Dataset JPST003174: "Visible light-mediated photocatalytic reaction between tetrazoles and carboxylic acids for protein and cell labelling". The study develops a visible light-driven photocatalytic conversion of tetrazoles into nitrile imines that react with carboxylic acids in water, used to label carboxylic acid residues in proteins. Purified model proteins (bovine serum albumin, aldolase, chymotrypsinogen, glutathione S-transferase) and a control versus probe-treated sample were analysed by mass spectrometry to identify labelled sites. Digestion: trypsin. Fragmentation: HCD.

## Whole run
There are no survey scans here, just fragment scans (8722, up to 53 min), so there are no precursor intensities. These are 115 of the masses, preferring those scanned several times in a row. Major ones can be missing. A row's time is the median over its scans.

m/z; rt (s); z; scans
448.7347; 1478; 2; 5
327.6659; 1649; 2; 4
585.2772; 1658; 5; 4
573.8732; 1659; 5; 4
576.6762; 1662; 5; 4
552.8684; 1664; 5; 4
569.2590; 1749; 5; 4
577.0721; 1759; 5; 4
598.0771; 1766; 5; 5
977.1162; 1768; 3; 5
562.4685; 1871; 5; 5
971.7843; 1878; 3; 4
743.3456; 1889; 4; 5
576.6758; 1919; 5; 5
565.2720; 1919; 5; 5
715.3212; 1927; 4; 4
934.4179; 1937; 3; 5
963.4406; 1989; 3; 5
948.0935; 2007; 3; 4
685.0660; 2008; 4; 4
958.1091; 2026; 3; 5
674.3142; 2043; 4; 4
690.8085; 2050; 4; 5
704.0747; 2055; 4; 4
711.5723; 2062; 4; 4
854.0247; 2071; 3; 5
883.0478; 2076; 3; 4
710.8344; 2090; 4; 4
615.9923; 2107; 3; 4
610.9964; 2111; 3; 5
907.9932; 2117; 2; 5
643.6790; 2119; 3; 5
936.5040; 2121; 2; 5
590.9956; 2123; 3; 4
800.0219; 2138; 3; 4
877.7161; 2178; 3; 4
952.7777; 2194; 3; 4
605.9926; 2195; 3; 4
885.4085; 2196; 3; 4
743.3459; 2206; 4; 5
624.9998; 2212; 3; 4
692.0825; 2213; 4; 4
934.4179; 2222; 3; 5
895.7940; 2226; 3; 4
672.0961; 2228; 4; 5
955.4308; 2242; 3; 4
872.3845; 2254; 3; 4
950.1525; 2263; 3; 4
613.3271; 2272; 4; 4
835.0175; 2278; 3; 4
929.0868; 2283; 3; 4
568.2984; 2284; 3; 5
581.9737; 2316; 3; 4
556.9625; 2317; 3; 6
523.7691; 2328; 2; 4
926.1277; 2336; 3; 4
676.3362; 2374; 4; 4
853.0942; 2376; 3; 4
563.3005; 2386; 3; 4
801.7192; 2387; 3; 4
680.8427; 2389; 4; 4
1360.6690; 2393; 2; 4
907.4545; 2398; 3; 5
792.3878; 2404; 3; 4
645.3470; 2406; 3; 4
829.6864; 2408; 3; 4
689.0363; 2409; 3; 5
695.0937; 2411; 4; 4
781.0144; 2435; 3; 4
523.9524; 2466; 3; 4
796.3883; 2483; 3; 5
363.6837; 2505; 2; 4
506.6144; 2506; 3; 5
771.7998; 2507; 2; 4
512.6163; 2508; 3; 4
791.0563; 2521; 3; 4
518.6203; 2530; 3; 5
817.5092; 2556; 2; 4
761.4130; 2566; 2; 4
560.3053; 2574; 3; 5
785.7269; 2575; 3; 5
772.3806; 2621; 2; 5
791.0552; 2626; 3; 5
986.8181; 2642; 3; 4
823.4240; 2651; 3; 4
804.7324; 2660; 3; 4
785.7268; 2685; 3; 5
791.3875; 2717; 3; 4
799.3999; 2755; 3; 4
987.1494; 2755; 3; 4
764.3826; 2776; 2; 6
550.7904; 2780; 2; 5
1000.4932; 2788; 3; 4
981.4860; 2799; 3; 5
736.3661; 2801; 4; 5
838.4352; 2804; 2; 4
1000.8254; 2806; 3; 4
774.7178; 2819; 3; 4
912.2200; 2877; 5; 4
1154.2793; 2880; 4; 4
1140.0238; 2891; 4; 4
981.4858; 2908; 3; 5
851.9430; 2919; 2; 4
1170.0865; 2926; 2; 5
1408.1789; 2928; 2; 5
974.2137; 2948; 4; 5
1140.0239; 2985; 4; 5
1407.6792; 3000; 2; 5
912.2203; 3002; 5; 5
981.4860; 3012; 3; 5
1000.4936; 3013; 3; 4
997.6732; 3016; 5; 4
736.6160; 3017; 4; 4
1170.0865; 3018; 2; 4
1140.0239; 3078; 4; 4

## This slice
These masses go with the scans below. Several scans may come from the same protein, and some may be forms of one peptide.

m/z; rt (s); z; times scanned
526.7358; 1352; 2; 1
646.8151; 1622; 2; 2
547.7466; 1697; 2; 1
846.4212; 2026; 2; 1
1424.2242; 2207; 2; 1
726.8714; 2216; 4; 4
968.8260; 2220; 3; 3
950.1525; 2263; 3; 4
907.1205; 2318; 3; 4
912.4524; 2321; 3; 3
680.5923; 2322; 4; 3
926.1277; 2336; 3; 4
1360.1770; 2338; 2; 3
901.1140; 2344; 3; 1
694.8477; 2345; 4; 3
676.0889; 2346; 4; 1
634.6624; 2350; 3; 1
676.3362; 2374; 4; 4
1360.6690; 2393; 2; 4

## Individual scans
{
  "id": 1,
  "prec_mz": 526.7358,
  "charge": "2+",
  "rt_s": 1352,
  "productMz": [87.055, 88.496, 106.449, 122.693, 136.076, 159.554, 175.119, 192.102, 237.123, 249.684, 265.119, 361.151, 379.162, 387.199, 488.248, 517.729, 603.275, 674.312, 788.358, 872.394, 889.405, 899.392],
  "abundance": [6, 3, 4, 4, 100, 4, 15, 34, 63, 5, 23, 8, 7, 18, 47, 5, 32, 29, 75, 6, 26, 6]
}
Shortlist: {"YTNAN(+0.98)TPDR": "99%"}
Source protein: Chymotrypsinogen A (P00766, Bos taurus)
Marked peaks:
87.055 Imm-N
136.076 Imm-Y
175.119 y1
237.123 a2
265.119 b2
361.151 b3-H2O
379.162 b3
387.199 y3
488.248 y4
517.729 parent-H2O++
603.275 y5
674.312 y6
788.358 y7
889.405 y8

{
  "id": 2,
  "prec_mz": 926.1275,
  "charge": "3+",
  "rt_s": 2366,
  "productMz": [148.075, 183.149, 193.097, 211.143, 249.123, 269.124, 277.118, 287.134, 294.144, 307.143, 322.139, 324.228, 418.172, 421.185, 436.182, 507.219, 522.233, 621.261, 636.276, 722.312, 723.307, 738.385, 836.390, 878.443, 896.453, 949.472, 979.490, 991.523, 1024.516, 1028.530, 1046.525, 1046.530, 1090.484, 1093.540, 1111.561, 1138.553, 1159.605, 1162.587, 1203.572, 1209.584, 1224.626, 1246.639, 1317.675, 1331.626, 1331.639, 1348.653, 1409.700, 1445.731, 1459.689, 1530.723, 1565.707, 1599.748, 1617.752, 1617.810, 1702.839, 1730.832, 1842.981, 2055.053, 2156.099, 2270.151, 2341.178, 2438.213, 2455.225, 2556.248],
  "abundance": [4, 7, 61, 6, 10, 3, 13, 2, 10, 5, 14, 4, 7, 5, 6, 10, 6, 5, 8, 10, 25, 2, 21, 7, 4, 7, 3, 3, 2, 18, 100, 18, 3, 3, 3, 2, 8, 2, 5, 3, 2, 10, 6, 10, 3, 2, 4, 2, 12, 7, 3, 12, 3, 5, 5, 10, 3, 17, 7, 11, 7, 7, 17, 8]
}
Shortlist: {"(+57.02)-YTNANTPDRLQQASLPLLSNTNC(+57.02)K": "85%"}
Source protein: Chymotrypsinogen A (P00766, Bos taurus)
Marked peaks:
183.149 int LP-CO
193.097 a1
211.143 int LP
269.124 int TNA-H2O
287.134 int TNA
294.144 a2
307.143 y2
322.139 b2
324.228 int LPL
418.172 b3-H2O
421.185 y3
436.182 b3
507.219 b4
522.233 y4
621.261 b5
636.276 y5
722.312 b6
723.307 y6
738.385 int PDRLQQ
836.390 y7
949.472 y8
1028.530 y9-H2O
1046.530 y9
1090.484 b9
1159.605 y10
1162.587 y21-NH3++
1203.572 b10
1246.639 y11
1317.675 y12
1331.639 b11
1445.731 y13
1459.689 b12
1530.723 b13
1599.748 b14-H2O
1617.752 b14
1702.839 a15
1730.832 b15
1842.981 y16
2055.053 y18
2156.099 y19
2270.151 y20
2341.178 y21
2438.213 y22-NH3
2455.225 y22
2556.248 y23

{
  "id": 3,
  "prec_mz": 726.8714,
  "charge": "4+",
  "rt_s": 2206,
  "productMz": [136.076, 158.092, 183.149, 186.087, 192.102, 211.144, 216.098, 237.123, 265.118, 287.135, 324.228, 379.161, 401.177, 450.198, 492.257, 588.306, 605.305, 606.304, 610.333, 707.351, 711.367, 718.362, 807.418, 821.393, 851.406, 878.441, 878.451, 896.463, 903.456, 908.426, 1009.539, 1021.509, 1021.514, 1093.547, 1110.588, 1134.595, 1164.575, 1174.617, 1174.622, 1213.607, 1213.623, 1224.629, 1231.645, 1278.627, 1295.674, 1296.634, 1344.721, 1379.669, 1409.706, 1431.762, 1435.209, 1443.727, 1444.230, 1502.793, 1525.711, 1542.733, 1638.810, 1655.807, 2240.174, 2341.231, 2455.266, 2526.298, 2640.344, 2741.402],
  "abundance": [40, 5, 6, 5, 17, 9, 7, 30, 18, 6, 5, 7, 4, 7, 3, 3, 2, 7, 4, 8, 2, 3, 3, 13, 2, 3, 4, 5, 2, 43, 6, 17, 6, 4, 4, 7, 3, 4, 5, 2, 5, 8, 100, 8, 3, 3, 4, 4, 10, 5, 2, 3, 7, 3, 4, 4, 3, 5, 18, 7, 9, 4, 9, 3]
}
Relative to scan 1, this peptide measures about 1852.00 Da heavier. Shared peaks include scan 1's b2 and b3. Moved by the same mass: that scan's y5 to 2455.266 (y21 here), y6 to 2526.298 (y22 here), y7 to 2640.344 (y23 here), y8 to 2741.402 (y24 here).
Shortlist: {"YTNANTPDRLQQASLPLLSNTNC(+57.02)K(+57.02)K": "80%", "YTNANTPDRLQQASLPLLSNTNC(+57.02)KK(+57.02)": "10%"}
Positional isomers that this scan does not fully resolve.
Source protein: Chymotrypsinogen A (P00766, Bos taurus)
Marked peaks for the first candidate:
136.076 Imm-Y
158.092 int NA-CO
183.149 int LP-CO
186.087 int NA
211.144 int LP
216.098 int TN
237.123 a2
265.118 b2
287.135 int TNA
324.228 int LPL
379.161 b3
401.177 int TNAN
450.198 b4
492.257 y3
606.304 y4
610.333 int PDRLQ
707.351 y5
807.418 y14-NH3++
821.393 y6
908.426 y7
1021.509 y8
1134.595 y9
1213.623 y10-H2O
1231.645 y10
1344.721 y11
1379.669 b24++
1431.762 y12
1502.793 y13
1542.733 b14-H2O
1655.807 b15-H2O
2240.174 y19
2341.231 y20
2455.266 y21
2526.298 y22
2640.344 y23
2741.402 y24

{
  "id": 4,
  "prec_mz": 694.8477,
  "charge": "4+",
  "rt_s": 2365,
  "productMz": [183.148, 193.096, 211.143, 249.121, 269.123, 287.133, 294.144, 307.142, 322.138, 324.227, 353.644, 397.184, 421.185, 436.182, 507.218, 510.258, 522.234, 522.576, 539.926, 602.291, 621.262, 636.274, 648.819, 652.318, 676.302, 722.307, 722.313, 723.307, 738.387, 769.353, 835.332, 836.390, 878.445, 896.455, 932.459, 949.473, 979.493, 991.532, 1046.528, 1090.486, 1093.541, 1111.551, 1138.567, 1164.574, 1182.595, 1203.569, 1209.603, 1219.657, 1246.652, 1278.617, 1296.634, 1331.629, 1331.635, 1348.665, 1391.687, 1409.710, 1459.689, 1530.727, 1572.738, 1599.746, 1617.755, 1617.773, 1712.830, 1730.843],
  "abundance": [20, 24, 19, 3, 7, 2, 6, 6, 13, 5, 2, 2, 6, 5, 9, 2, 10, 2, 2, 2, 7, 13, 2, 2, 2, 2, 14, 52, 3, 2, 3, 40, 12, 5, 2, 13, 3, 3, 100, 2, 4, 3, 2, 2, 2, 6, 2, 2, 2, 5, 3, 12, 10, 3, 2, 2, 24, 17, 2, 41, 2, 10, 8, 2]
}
The same neutral mass as scan 2, in a different charge state and at about the same time. Recurring here: that scan's y3, y4, y5, y6, y7, y8, y9 and y11.
Shortlist: {"(+57.02)-YTNANTPDRLQQASLPLLSNTNC(+57.02)K": "70%"}
Source protein: Chymotrypsinogen A (P00766, Bos taurus), if the peptide is right
Marked peaks:
183.148 int LP-CO
193.096 a1
211.143 int LP
269.123 int TNA-H2O
287.133 int TNA
294.144 a2
307.142 y2
322.138 b2
324.227 int LPL
353.644 y6-NH3++
421.185 y3
436.182 b3
507.218 b4
522.234 y4
602.291 b10++
621.262 b5
636.274 y5
722.313 b6
723.307 y6
738.387 int PDRLQQ
836.390 y7
949.473 y8
1046.528 y9
1090.486 b9
1203.569 b10
1246.652 y11
1331.635 b11
1459.689 b12
1530.727 b13
1599.746 b14-H2O
1617.755 b14
1712.830 b15-H2O
1730.843 b15

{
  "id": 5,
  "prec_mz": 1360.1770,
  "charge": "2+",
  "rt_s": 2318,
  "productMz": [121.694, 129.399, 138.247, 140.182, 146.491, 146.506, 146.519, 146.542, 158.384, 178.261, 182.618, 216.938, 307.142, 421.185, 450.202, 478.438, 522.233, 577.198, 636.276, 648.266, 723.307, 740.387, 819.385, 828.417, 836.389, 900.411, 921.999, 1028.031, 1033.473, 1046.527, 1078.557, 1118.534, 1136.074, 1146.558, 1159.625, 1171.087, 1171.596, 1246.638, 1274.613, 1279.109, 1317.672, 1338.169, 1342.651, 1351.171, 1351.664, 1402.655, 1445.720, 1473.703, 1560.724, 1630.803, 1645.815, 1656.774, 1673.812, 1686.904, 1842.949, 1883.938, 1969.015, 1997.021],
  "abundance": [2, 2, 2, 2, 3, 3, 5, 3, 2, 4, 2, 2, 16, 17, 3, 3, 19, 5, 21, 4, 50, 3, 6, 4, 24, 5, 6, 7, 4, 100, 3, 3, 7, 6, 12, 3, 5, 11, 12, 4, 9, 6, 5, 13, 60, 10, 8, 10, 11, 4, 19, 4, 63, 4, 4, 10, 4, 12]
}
Relative to scan 2, this peptide measures about 57.02 Da lighter. Recurring here: that scan's y6, y7, y9, y10, y11, y12, y13 and y16. Shifted by that mass: that scan's b4 to 450.202, b9 to 1033.473, b10 to 1146.558, b11 to 1274.613, b12 to 1402.655.
Shortlist: {"YTNANTPDRLQQASLPLLSNTNC(+57.02)K": "99%"}
Source protein: Chymotrypsinogen A (P00766, Bos taurus)
Marked peaks:
307.142 y2
421.185 y3
450.202 b4
522.233 y4
636.276 y5
648.266 b6-NH3
723.307 y6
828.417 b15-H2O++
836.389 y7
921.999 y16++
1028.031 y18++
1033.473 b9
1046.527 y9
1078.557 y19++
1146.558 b10
1159.625 y10
1171.087 y21++
1171.596 y21++ isotope
1246.638 y11
1274.613 b11
1317.672 y12
1351.171 parent-H2O++
1351.664 parent-NH3++
1402.655 b12
1445.720 y13
1473.703 b13
1560.724 b14
1645.815 a15
1656.774 b15-NH3
1673.812 b15
1686.904 y15
1842.949 y16
1883.938 b17
1997.021 b18

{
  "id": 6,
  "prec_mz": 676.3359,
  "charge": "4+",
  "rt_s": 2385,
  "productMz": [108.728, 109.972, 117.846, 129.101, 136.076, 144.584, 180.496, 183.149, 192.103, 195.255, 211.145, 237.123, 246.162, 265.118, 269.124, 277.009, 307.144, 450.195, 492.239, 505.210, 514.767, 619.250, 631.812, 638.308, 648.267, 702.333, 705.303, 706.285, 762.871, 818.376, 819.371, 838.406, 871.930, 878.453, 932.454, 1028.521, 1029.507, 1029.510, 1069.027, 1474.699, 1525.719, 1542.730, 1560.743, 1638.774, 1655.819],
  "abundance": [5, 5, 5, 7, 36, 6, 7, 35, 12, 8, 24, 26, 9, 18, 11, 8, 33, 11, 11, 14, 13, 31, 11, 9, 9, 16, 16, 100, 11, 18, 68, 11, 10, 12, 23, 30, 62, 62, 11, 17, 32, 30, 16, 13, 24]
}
Shortlist: {"YTNANTPDRLQQASLPLLSNTN(-17.03)C(+57.02)K": "35%", "YTNANTPDRLQQASLPLLSN(-17.03)TNC(+57.02)K": "5%"}
Positional isomers that this scan does not fully resolve.
Source protein: Chymotrypsinogen A (P00766, Bos taurus), if the peptide is right
Marked peaks for the first candidate:
129.101 y1-H2O
136.076 Imm-Y
183.149 int LP-CO
211.145 int LP
237.123 a2
265.118 b2
307.144 y2
450.195 b4
505.210 y4
619.250 y5
648.267 b6-NH3
706.285 y6
819.371 y7
932.454 y8
1029.507 y9
1542.730 b14-H2O
1560.743 b14
1655.819 b15-H2O

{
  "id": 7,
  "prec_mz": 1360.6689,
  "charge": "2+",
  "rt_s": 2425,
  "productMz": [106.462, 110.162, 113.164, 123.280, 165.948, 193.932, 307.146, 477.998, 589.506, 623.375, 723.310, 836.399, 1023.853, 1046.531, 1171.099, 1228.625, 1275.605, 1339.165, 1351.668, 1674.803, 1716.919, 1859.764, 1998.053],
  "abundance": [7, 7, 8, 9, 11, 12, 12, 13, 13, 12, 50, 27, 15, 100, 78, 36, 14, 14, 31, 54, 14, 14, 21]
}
Compared with scan 5, this peptide measures about 0.98 Da heavier. Shared peaks include that scan's y2, y6, y7, y9 and y21++. Shifted by that mass: scan 5's b11 to 1275.605, b15 to 1674.803.
Shortlist: {"YTN(+0.98)ANTPDRLQQASLPLLSNTNC(+57.02)K": "65%", "YTNAN(+0.98)TPDRLQQASLPLLSNTNC(+57.02)K": "15%", "YTNANTPDRLQ(+0.98)QASLPLLSNTNC(+57.02)K": "10%"}
Positional isomers that this scan does not fully resolve.
Source protein: Chymotrypsinogen A (P00766, Bos taurus)
Marked peaks for the first candidate:
307.146 y2
723.310 y6
836.399 y7
1046.531 y9
1171.099 y21++
1228.625 y22++
1275.605 b11
1351.668 parent-H2O++
1674.803 b15
1998.053 b18

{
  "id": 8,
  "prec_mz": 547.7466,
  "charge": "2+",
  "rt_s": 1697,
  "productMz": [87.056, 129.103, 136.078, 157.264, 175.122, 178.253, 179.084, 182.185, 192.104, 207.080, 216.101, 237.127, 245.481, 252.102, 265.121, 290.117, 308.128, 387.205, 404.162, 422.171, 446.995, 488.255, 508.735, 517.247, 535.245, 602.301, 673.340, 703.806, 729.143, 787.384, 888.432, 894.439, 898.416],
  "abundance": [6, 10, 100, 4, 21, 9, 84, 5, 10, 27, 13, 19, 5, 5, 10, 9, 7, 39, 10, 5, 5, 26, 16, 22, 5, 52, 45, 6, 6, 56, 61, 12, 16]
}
Relative to scan 1, this peptide measures about 42.02 Da heavier. The peaks in common include scan 1's y1, y3 and y4.
Shortlist: {"(+43.01)-YTNANTPDR": "90%"}
Source protein: Chymotrypsinogen A (P00766, Bos taurus)
Marked peaks:
87.056 Imm-N
136.078 Imm-Y
175.122 y1
179.084 a1
207.080 b1
216.101 int TN
290.117 b2-H2O
308.128 b2
387.205 y3
404.162 b3-H2O
422.171 b3
488.255 y4
602.301 y5
673.340 y6
787.384 y7
888.432 y8

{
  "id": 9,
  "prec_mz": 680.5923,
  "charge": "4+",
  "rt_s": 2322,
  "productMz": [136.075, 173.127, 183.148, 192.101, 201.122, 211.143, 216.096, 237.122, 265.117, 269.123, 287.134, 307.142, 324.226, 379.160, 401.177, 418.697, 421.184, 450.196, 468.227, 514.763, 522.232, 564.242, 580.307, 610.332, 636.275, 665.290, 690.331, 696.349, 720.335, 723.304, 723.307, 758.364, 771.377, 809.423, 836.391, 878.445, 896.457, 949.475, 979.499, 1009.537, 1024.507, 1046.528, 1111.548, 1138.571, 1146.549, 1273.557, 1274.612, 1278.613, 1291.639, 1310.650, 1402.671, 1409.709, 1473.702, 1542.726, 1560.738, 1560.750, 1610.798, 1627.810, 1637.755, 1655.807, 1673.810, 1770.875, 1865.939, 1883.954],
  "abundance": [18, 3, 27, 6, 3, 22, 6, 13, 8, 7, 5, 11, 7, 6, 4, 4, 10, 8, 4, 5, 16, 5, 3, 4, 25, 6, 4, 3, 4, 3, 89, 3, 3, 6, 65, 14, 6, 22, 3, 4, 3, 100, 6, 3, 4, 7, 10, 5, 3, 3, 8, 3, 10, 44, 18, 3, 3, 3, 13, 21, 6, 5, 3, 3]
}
Same neutral mass as scan 5, at another charge and at about the same time. The peaks in common include scan 5's b17, y2, y3, y4, y5, y6, y7 and y9.
Shortlist: {"YTNANTPDRLQQASLPLLSNTNC(+57.02)K": "99%"}
Source protein: Chymotrypsinogen A (P00766, Bos taurus)
Marked peaks:
136.075 Imm-Y
173.127 int SL-CO
183.148 int LP-CO
201.122 int SL
211.143 int LP
216.096 int TN
237.122 a2
265.117 b2
269.123 int TNA-H2O
287.134 int TNA
307.142 y2
324.226 int LPL
379.160 b3
401.177 int TNAN
418.697 y7++
421.184 y3
450.196 b4
514.763 y9-H2O++
522.232 y4
564.242 b5
580.307 y10++
610.332 int PDRLQ
636.275 y5
665.290 b6
723.307 y6
836.391 y7
949.475 y8
979.499 y17++
1046.528 y9
1146.549 b10
1274.612 b11
1278.613 b23-NH3++
1402.671 b12
1473.702 b13
1542.726 b14-H2O
1560.738 b14
1655.807 b15-H2O
1673.810 b15
1770.875 b16
1865.939 b17-H2O
1883.954 b17

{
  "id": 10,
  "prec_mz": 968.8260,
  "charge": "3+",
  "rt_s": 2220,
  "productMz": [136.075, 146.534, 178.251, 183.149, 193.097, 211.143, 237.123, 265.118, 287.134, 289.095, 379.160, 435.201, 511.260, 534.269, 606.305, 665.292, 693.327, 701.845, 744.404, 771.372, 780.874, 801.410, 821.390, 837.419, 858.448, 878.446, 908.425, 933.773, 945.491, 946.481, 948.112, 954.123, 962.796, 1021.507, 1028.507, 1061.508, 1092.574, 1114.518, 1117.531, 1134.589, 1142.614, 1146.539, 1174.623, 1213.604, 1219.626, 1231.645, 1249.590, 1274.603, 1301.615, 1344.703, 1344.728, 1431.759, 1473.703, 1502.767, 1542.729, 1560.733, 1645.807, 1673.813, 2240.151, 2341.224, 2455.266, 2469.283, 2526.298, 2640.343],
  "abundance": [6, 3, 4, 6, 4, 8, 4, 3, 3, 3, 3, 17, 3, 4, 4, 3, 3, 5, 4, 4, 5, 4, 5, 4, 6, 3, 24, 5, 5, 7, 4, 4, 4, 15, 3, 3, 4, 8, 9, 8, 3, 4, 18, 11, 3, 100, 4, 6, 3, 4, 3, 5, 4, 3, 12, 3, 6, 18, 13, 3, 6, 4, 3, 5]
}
Relative to scan 9, this peptide measures about 185.12 Da heavier. Recurring here: that scan's b2, b3, b6, b10, b11, b13, b14 and b15. Shifted by that mass, divided by the ion's charge: that scan's y3 to 606.305 (y4 here), y5 to 821.390 (y6 here), y6 to 908.425 (y7 here), y7 to 1021.507 (y8 here), y7++ to 511.260 (y8++ here).
Shortlist: {"YTNANTPDRLQQASLPLLSNTNC(+57.02)K(+57.02)K": "70%"}
Source protein: Chymotrypsinogen A (P00766, Bos taurus), if the peptide is right
Marked peaks:
136.075 Imm-Y
183.149 int LP-CO
211.143 int LP
237.123 a2
265.118 b2
287.134 int TNA
379.160 b3
511.260 y8++
606.305 y4
665.292 b6
693.327 b12-NH3++
701.845 b12++
780.874 b14++
821.390 y6
837.419 b15++
908.425 y7
1021.507 y8
1134.589 y9
1146.539 b10
1219.626 y21-NH3++
1231.645 y10
1274.603 b11
1344.728 y11
1431.759 y12
1473.703 b13
1542.729 b14-H2O
1560.733 b14
1673.813 b15
2240.151 y19
2341.224 y20
2455.266 y21
2526.298 y22
2640.343 y23

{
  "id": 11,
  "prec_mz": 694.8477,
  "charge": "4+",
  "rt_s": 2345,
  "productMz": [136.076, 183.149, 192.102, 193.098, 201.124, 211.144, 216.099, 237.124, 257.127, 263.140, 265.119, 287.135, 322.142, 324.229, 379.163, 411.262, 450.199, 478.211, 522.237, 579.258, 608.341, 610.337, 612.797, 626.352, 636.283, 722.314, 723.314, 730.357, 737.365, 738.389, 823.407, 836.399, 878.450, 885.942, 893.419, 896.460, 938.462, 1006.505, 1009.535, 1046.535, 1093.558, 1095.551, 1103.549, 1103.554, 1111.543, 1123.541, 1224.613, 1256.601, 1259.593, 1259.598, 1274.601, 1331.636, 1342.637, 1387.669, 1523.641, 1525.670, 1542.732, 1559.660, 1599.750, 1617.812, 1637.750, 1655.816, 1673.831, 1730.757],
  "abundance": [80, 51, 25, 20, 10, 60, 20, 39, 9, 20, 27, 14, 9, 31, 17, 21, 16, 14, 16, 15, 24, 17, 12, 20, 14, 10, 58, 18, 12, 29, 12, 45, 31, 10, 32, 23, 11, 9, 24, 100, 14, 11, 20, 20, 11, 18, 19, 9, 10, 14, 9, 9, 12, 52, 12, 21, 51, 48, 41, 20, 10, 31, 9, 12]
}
Shortlist: unidentified

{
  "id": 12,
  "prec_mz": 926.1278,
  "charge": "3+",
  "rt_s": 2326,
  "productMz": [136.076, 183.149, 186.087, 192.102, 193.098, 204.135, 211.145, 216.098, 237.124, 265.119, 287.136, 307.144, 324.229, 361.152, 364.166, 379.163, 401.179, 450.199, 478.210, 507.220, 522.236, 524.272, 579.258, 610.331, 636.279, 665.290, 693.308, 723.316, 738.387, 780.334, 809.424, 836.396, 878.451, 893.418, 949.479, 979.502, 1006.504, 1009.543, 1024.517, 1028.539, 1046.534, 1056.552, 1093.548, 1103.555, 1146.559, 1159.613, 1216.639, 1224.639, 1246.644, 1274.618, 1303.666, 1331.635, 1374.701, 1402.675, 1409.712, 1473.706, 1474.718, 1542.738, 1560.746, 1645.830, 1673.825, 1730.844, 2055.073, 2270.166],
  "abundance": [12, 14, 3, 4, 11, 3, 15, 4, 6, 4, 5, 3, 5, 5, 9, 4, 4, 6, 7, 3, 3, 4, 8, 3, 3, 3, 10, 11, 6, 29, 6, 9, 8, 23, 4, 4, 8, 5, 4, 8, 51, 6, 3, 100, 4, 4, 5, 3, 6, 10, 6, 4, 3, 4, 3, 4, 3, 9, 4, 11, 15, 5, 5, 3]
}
Shortlist: no reliable match

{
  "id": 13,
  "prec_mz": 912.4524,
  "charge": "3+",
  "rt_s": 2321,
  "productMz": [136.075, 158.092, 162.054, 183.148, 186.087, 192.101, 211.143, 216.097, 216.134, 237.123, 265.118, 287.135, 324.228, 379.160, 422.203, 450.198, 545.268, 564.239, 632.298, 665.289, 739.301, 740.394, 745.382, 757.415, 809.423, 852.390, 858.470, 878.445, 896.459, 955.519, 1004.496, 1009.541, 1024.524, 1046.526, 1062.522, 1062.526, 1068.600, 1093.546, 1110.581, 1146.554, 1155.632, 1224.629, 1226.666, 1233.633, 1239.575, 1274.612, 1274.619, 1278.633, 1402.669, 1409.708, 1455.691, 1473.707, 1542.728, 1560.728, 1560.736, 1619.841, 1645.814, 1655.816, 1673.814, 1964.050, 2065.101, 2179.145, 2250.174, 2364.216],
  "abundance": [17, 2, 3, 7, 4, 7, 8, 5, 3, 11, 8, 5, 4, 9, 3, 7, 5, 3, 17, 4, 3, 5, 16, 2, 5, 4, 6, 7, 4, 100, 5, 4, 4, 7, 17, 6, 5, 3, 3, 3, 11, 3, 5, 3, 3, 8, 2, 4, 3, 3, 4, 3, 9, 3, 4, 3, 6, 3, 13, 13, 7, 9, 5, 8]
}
Shortlist: no reliable match

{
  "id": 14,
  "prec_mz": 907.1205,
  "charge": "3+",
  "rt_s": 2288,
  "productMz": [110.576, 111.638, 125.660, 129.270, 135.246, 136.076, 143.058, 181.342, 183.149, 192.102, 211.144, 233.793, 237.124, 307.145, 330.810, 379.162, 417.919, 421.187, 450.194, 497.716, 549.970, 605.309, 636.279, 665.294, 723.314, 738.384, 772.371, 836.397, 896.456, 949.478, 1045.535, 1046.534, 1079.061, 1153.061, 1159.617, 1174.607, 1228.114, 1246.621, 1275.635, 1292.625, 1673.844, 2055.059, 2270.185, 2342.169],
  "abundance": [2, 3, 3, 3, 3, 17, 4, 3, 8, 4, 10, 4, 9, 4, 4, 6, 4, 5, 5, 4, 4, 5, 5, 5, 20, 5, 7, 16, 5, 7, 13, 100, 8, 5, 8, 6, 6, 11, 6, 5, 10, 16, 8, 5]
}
The same neutral mass as scan 5, at another charge. Shared peaks include that scan's b15, y2, y3, y5, y6, y7, y9 and y10.
Shortlist: {"YTNANTPDRLQQASLPLLSNTNC(+57.02)K": "99%"}
Source protein: Chymotrypsinogen A (P00766, Bos taurus)
Marked peaks:
136.076 Imm-Y
183.149 int LP-CO
211.144 int LP
237.124 a2
307.145 y2
379.162 b3
421.187 y3
450.194 b4
636.279 y5
665.294 b6
723.314 y6
772.371 b14-NH3++
836.397 y7
949.478 y8
1046.534 y9
1159.617 y10
1228.114 y22++
1673.844 b15
2055.059 y18
2270.185 y20

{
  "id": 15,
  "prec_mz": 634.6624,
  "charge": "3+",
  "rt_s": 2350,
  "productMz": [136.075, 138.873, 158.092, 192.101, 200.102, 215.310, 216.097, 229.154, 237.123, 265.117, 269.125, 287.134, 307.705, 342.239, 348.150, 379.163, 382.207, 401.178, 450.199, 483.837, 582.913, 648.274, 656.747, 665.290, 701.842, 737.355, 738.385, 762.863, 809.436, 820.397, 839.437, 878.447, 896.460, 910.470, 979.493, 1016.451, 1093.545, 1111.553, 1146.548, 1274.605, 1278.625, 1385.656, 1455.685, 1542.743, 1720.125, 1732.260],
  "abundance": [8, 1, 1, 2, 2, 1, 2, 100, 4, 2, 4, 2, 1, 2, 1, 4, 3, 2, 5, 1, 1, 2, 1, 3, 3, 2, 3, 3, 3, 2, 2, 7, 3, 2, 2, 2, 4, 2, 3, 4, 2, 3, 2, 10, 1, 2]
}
Relative to scan 5, this peptide measures about 817.37 Da lighter. Shared peaks include scan 5's b4, b10 and b11. Moved by the same mass: scan 5's y9 to 229.154 (y2 here).
Shortlist: {"YTNANTPDRLQQASLPL": "99%"}
Source protein: Chymotrypsinogen A (P00766, Bos taurus)
Marked peaks:
136.075 Imm-Y
200.102 int QA
216.097 int TN
229.154 y2
237.123 a2
265.117 b2
269.125 int TNA-H2O
287.134 int TNA
342.239 y3
379.163 b3
401.178 int TNAN
450.199 b4
648.274 b6-NH3
665.290 b6
701.842 b12++
737.355 b13++
738.385 int PDRLQQ
1016.451 b9-NH3
1146.548 b10
1274.605 b11
1385.656 b12-NH3
1455.685 b13-H2O
1542.743 b14-H2O

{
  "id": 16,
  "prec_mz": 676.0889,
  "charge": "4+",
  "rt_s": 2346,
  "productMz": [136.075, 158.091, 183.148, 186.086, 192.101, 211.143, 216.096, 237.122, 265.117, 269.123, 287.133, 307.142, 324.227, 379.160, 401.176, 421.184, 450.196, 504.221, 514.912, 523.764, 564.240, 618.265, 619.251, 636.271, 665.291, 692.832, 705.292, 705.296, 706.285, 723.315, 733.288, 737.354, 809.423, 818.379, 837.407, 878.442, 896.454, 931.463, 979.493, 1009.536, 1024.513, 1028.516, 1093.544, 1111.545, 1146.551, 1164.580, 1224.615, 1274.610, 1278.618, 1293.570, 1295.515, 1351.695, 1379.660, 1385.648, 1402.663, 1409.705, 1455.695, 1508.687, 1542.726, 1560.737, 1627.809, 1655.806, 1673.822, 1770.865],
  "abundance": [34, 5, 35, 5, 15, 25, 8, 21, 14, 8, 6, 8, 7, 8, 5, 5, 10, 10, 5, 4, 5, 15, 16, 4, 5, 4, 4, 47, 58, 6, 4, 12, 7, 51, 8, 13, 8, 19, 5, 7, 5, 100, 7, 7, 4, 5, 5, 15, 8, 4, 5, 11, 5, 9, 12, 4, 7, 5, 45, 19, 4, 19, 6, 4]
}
Shortlist: unknown

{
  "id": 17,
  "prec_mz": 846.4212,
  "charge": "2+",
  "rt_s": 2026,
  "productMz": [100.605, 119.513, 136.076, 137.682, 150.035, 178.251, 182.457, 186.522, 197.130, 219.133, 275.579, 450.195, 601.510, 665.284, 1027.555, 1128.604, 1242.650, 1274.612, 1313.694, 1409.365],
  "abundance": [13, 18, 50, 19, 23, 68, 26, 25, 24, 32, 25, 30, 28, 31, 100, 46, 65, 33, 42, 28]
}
Against scan 15, the neutral mass is about 210.14 Da lighter. The peaks in common include scan 15's b4, b6 and b11.
Shortlist: {"YTNANTPDRLQQASL": "90%"}
Source protein: Chymotrypsinogen A (P00766, Bos taurus)
Marked peaks:
136.076 Imm-Y
219.133 y2
450.195 b4
665.284 b6
1027.555 y9
1128.604 y10
1242.650 y11
1274.612 b11
1313.694 y12

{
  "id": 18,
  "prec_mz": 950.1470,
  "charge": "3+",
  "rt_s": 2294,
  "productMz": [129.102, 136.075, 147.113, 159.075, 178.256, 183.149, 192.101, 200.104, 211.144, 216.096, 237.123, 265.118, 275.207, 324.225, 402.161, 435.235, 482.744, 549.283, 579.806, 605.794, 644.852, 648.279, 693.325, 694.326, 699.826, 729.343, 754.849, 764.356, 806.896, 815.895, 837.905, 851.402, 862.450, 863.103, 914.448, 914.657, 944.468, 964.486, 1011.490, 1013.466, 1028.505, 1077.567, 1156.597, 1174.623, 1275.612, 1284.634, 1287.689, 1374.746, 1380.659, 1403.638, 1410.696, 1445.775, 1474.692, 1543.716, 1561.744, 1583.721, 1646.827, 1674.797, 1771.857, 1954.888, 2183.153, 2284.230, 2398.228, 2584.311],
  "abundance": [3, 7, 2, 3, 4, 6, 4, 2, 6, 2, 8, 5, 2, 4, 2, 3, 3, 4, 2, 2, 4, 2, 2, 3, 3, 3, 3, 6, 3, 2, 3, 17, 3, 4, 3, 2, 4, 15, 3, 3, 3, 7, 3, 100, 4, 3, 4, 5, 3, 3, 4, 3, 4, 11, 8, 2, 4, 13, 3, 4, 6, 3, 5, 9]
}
Shortlist: {"YTNAN(+0.98)TPDRLQQASLPLLSNTNC(+57.02)KK": "50%", "YTN(+0.98)ANTPDRLQQASLPLLSNTNC(+57.02)KK": "45%"}
Positional isomers that this scan does not fully resolve.
Source protein: Chymotrypsinogen A (P00766, Bos taurus)
Marked peaks for the first candidate:
129.102 y1-H2O
136.075 Imm-Y
147.113 y1
159.075 int AS
183.149 int LP-CO
200.104 int QA
211.144 int LP
216.096 int TN
237.123 a2
265.118 b2
275.207 y2
324.225 int LPL
402.161 int TNAN(+0.98)
435.235 y3
482.744 y8++
549.283 y4
693.325 b12-H2O++
729.343 b13-NH3++
837.905 b15++
851.402 y7
944.468 parent-NH3+++
964.486 y8
1077.567 y9
1156.597 y10-H2O
1174.623 y10
1287.689 y11
1374.746 y12
1403.638 b12
1445.775 y13
1474.692 b13
1543.716 b14-H2O
1674.797 b15
1771.857 b16
2183.153 y19
2284.230 y20
2584.311 y23

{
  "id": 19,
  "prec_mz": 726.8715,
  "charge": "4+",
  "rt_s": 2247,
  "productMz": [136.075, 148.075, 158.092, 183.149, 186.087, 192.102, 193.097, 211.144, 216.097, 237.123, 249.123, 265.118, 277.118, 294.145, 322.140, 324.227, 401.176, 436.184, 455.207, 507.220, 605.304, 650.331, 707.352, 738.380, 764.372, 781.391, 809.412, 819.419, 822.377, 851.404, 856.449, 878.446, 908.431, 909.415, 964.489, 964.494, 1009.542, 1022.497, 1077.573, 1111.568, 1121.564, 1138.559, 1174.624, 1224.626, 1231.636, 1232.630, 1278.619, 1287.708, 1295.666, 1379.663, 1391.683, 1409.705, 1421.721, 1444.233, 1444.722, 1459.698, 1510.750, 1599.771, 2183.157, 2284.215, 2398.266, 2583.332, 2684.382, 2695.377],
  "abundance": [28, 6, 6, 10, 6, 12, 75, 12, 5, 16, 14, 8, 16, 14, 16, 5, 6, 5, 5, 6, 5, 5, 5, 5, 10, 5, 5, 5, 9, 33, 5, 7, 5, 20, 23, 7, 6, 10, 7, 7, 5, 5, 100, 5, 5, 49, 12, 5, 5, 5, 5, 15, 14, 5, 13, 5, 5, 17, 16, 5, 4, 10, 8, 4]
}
Relative to scan 2, the neutral mass is about 128.10 Da heavier. Recurring here: that scan's b2, b3, b4 and b12. Moved by the same mass: scan 2's y4 to 650.331 (y5 here), y5 to 764.372 (y6 here), y6 to 851.404 (y7 here), y7 to 964.489 (y8 here), y8 to 1077.573 (y9 here).
Shortlist: {"(+57.02)-YTNANTPDRLQQASLPLLSNTNC(+57.02)KK": "85%"}
Source protein: Chymotrypsinogen A (P00766, Bos taurus)
Marked peaks:
136.075 Imm-Y
158.092 int NA-CO
183.149 int LP-CO
186.087 int NA
193.097 a1
211.144 int LP
216.097 int TN
294.145 a2
322.140 b2
324.227 int LPL
401.176 int TNAN
436.184 b3
507.220 b4
650.331 y5
764.372 y6
851.404 y7
964.489 y8
1077.573 y9
1174.624 y10
1287.708 y11
1459.698 b12
2183.157 y19
2284.215 y20
2398.266 y21
2583.332 y23
2684.382 y24

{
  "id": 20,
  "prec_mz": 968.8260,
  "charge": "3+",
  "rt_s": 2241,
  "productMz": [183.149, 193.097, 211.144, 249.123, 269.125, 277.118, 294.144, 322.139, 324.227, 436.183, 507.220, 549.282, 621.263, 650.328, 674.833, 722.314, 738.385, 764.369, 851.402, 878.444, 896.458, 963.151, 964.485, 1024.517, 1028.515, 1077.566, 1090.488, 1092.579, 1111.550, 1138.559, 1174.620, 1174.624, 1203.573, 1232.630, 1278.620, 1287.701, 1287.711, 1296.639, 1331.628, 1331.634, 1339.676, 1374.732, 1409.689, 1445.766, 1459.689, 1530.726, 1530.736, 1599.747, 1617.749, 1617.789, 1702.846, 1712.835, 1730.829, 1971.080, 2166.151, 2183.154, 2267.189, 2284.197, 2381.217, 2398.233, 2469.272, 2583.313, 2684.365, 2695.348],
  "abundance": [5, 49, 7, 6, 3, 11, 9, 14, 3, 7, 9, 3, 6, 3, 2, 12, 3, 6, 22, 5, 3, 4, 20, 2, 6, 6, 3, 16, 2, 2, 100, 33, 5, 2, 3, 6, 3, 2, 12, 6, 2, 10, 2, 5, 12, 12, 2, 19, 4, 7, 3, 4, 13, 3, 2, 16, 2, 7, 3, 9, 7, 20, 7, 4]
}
The same neutral mass as scan 19, in a different charge state and at about the same time. Recurring here: scan 19's y9, y10, y11, y19, y20, y21, y23 and y24.
Shortlist: {"(+57.02)-YTNANTPDRLQQASLPLLSNTNC(+57.02)KK": "90%"}
Source protein: Chymotrypsinogen A (P00766, Bos taurus)
Marked peaks:
183.149 int LP-CO
193.097 a1
211.144 int LP
294.144 a2
322.139 b2
324.227 int LPL
436.183 b3
507.220 b4
549.282 y4
621.263 b5
650.328 y5
722.314 b6
738.385 int PDRLQQ
764.369 y6
851.402 y7
963.151 parent-NH3+++
964.485 y8
1077.566 y9
1090.488 b9
1174.624 y10
1203.573 b10
1287.711 y11
1331.634 b11
1374.732 y12
1445.766 y13
1459.689 b12
1530.726 b13
1599.747 b14-H2O
1617.749 b14
1702.846 a15
1712.835 b15-H2O
1730.829 b15
1971.080 y17
2166.151 y19-NH3
2183.154 y19
2267.189 y20-NH3
2284.197 y20
2381.217 y21-NH3
2398.233 y21
2469.272 y22
2583.313 y23
2684.365 y24

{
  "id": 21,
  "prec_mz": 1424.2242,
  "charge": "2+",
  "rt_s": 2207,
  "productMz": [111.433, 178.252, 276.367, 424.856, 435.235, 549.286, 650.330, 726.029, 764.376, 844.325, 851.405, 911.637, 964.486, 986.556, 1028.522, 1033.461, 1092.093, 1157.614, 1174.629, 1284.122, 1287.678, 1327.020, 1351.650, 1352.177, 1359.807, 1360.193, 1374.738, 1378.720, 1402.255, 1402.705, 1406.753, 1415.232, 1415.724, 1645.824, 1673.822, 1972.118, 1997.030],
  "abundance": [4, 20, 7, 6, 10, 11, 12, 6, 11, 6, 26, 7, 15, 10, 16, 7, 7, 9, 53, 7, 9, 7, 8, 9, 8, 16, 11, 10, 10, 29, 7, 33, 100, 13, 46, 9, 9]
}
Against scan 20, the neutral mass is about 57.02 Da lighter. Shared peaks include that scan's y4, y5, y6, y7, y8, y10 and y12. Moved by the same mass: that scan's b9 to 1033.461, b15 to 1673.822.
Shortlist: {"YTNANTPDRLQQASLPLLSNTNC(+57.02)KK": "90%"}
Source protein: Chymotrypsinogen A (P00766, Bos taurus)
Marked peaks:
435.235 y3
549.286 y4
650.330 y5
764.376 y6
851.405 y7
964.486 y8
1033.461 b9
1092.093 y19++
1157.614 y10-NH3
1174.629 y10
1374.738 y12
1415.232 parent-H2O++
1415.724 parent-NH3++
1645.824 a15
1673.822 b15
1997.030 b18

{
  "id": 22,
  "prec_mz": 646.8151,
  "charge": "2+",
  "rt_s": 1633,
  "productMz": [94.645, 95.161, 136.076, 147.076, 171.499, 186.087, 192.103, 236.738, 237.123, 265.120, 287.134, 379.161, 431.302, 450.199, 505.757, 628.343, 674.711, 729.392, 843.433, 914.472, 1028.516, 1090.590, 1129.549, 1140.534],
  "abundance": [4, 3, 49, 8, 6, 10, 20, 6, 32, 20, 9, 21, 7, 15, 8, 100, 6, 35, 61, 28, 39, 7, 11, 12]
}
Against scan 17, this peptide measures about 399.21 Da lighter. The peaks in common include that scan's b4. Moved by the same mass: scan 17's y9 to 628.343 (y5 here), y10 to 729.392 (y6 here), y11 to 843.433 (y7 here), y12 to 914.472 (y8 here).
Shortlist: {"YTNANTPDRLQ": "99%"}
Source protein: Chymotrypsinogen A (P00766, Bos taurus)
Marked peaks:
136.076 Imm-Y
147.076 y1
186.087 int NA
237.123 a2
265.120 b2
287.134 int TNA
379.161 b3
450.199 b4
505.757 y9-H2O++
628.343 y5
729.392 y6
843.433 y7
914.472 y8
1028.516 y9
1129.549 y10

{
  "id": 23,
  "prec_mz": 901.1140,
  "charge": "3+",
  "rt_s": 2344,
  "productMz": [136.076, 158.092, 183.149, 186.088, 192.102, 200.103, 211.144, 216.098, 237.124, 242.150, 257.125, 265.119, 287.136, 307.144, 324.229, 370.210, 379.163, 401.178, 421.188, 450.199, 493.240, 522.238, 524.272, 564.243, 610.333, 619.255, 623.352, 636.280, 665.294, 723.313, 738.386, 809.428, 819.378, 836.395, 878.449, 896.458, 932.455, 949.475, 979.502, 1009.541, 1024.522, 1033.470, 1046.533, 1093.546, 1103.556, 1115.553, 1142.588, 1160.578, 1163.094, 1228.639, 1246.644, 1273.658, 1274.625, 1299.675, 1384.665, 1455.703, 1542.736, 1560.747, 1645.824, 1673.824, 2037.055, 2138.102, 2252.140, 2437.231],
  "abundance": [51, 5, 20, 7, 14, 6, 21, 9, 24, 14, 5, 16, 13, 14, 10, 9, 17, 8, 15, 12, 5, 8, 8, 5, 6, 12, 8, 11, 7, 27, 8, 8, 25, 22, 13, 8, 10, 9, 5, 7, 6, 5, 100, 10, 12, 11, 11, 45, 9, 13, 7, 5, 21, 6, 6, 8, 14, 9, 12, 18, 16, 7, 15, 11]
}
Against scan 5, this peptide measures about 18.02 Da lighter. Shared peaks include that scan's b11, y2, y3, y4, y5, y6, y7 and y9. Moved by the same mass: that scan's b14 to 1542.736, y11 to 1228.639, y12 to 1299.675.
Shortlist: {"YTNANTPDRLQQAS(-18.01)LPLLSNTNC(+57.02)K": "60%"}
Source protein: Chymotrypsinogen A (P00766, Bos taurus), if the peptide is right
Marked peaks:
136.076 Imm-Y
158.092 int NA-CO
183.149 int LP-CO
186.088 int NA
200.103 int QA
211.144 int LP
216.098 int TN
237.124 a2
242.150 int LQ
257.125 int QQ
265.119 b2
287.136 int TNA
307.144 y2
324.229 int LPL
370.210 int LQQ
379.163 b3
401.178 int TNAN
421.188 y3
450.199 b4
522.238 y4
564.243 b5
610.333 int PDRLQ
619.255 y5-NH3
636.280 y5
665.294 b6
723.313 y6
738.386 int PDRLQQ
836.395 y7
932.455 y8-NH3
949.475 y8
1033.470 b9
1046.533 y9
1142.588 y10-NH3
1228.639 y11
1274.625 b11
1299.675 y12
1384.665 b12-H2O
1455.703 b13-H2O
1542.736 b14
2037.055 y18
2138.102 y19
2252.140 y20
2437.231 y22

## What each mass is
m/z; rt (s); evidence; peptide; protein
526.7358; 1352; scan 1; YTNAN(+0.98)TPDR; Chymotrypsinogen A (P00766)
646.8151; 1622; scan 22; YTNANTPDRLQ; Chymotrypsinogen A (P00766)
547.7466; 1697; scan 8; (+43.01)-YTNANTPDR; Chymotrypsinogen A (P00766)
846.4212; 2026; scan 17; YTNANTPDRLQQASL; Chymotrypsinogen A (P00766)
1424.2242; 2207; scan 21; YTNANTPDRLQQASLPLLSNTNC(+57.02)KK; Chymotrypsinogen A (P00766)
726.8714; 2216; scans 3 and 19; (+57.02)-YTNANTPDRLQQASLPLLSNTNC(+57.02)KK; Chymotrypsinogen A (P00766)
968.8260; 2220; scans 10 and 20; (+57.02)-YTNANTPDRLQQASLPLLSNTNC(+57.02)KK; Chymotrypsinogen A (P00766)
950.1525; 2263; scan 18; YTNAN(+0.98)TPDRLQQASLPLLSNTNC(+57.02)KK (site uncertain); Chymotrypsinogen A (P00766)
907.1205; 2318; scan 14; YTNANTPDRLQQASLPLLSNTNC(+57.02)K; Chymotrypsinogen A (P00766)
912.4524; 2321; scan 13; unknown; -
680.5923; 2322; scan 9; YTNANTPDRLQQASLPLLSNTNC(+57.02)K; Chymotrypsinogen A (P00766)
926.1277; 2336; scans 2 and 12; (+57.02)-YTNANTPDRLQQASLPLLSNTNC(+57.02)K; Chymotrypsinogen A (P00766)
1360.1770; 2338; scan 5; YTNANTPDRLQQASLPLLSNTNC(+57.02)K; Chymotrypsinogen A (P00766)
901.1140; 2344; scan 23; YTNANTPDRLQQAS(-18.01)LPLLSNTNC(+57.02)K (uncertain); Chymotrypsinogen A (P00766), if the peptide is right
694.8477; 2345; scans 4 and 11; (+57.02)-YTNANTPDRLQQASLPLLSNTNC(+57.02)K (uncertain); Chymotrypsinogen A (P00766), if the peptide is right
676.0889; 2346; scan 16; unknown; -
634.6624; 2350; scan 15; YTNANTPDRLQQASLPL; Chymotrypsinogen A (P00766)
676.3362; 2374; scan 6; YTNANTPDRLQQASLPLLSNTN(-17.03)C(+57.02)K (only a guess); Chymotrypsinogen A (P00766), if the peptide is right
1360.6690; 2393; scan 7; YTN(+0.98)ANTPDRLQQASLPLLSNTNC(+57.02)K (site uncertain); Chymotrypsinogen A (P00766)

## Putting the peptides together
- Scans 1, 2, 3, 5, 7, 8, 9, 14, 15, 17, 18, 19, 20, 21 and 22: 6 peptides of Chymotrypsinogen A (P00766, Bos taurus). These scans cover residues 146-170 of its 245 residues. Scans 4, 6, 10 and 23 may belong here too.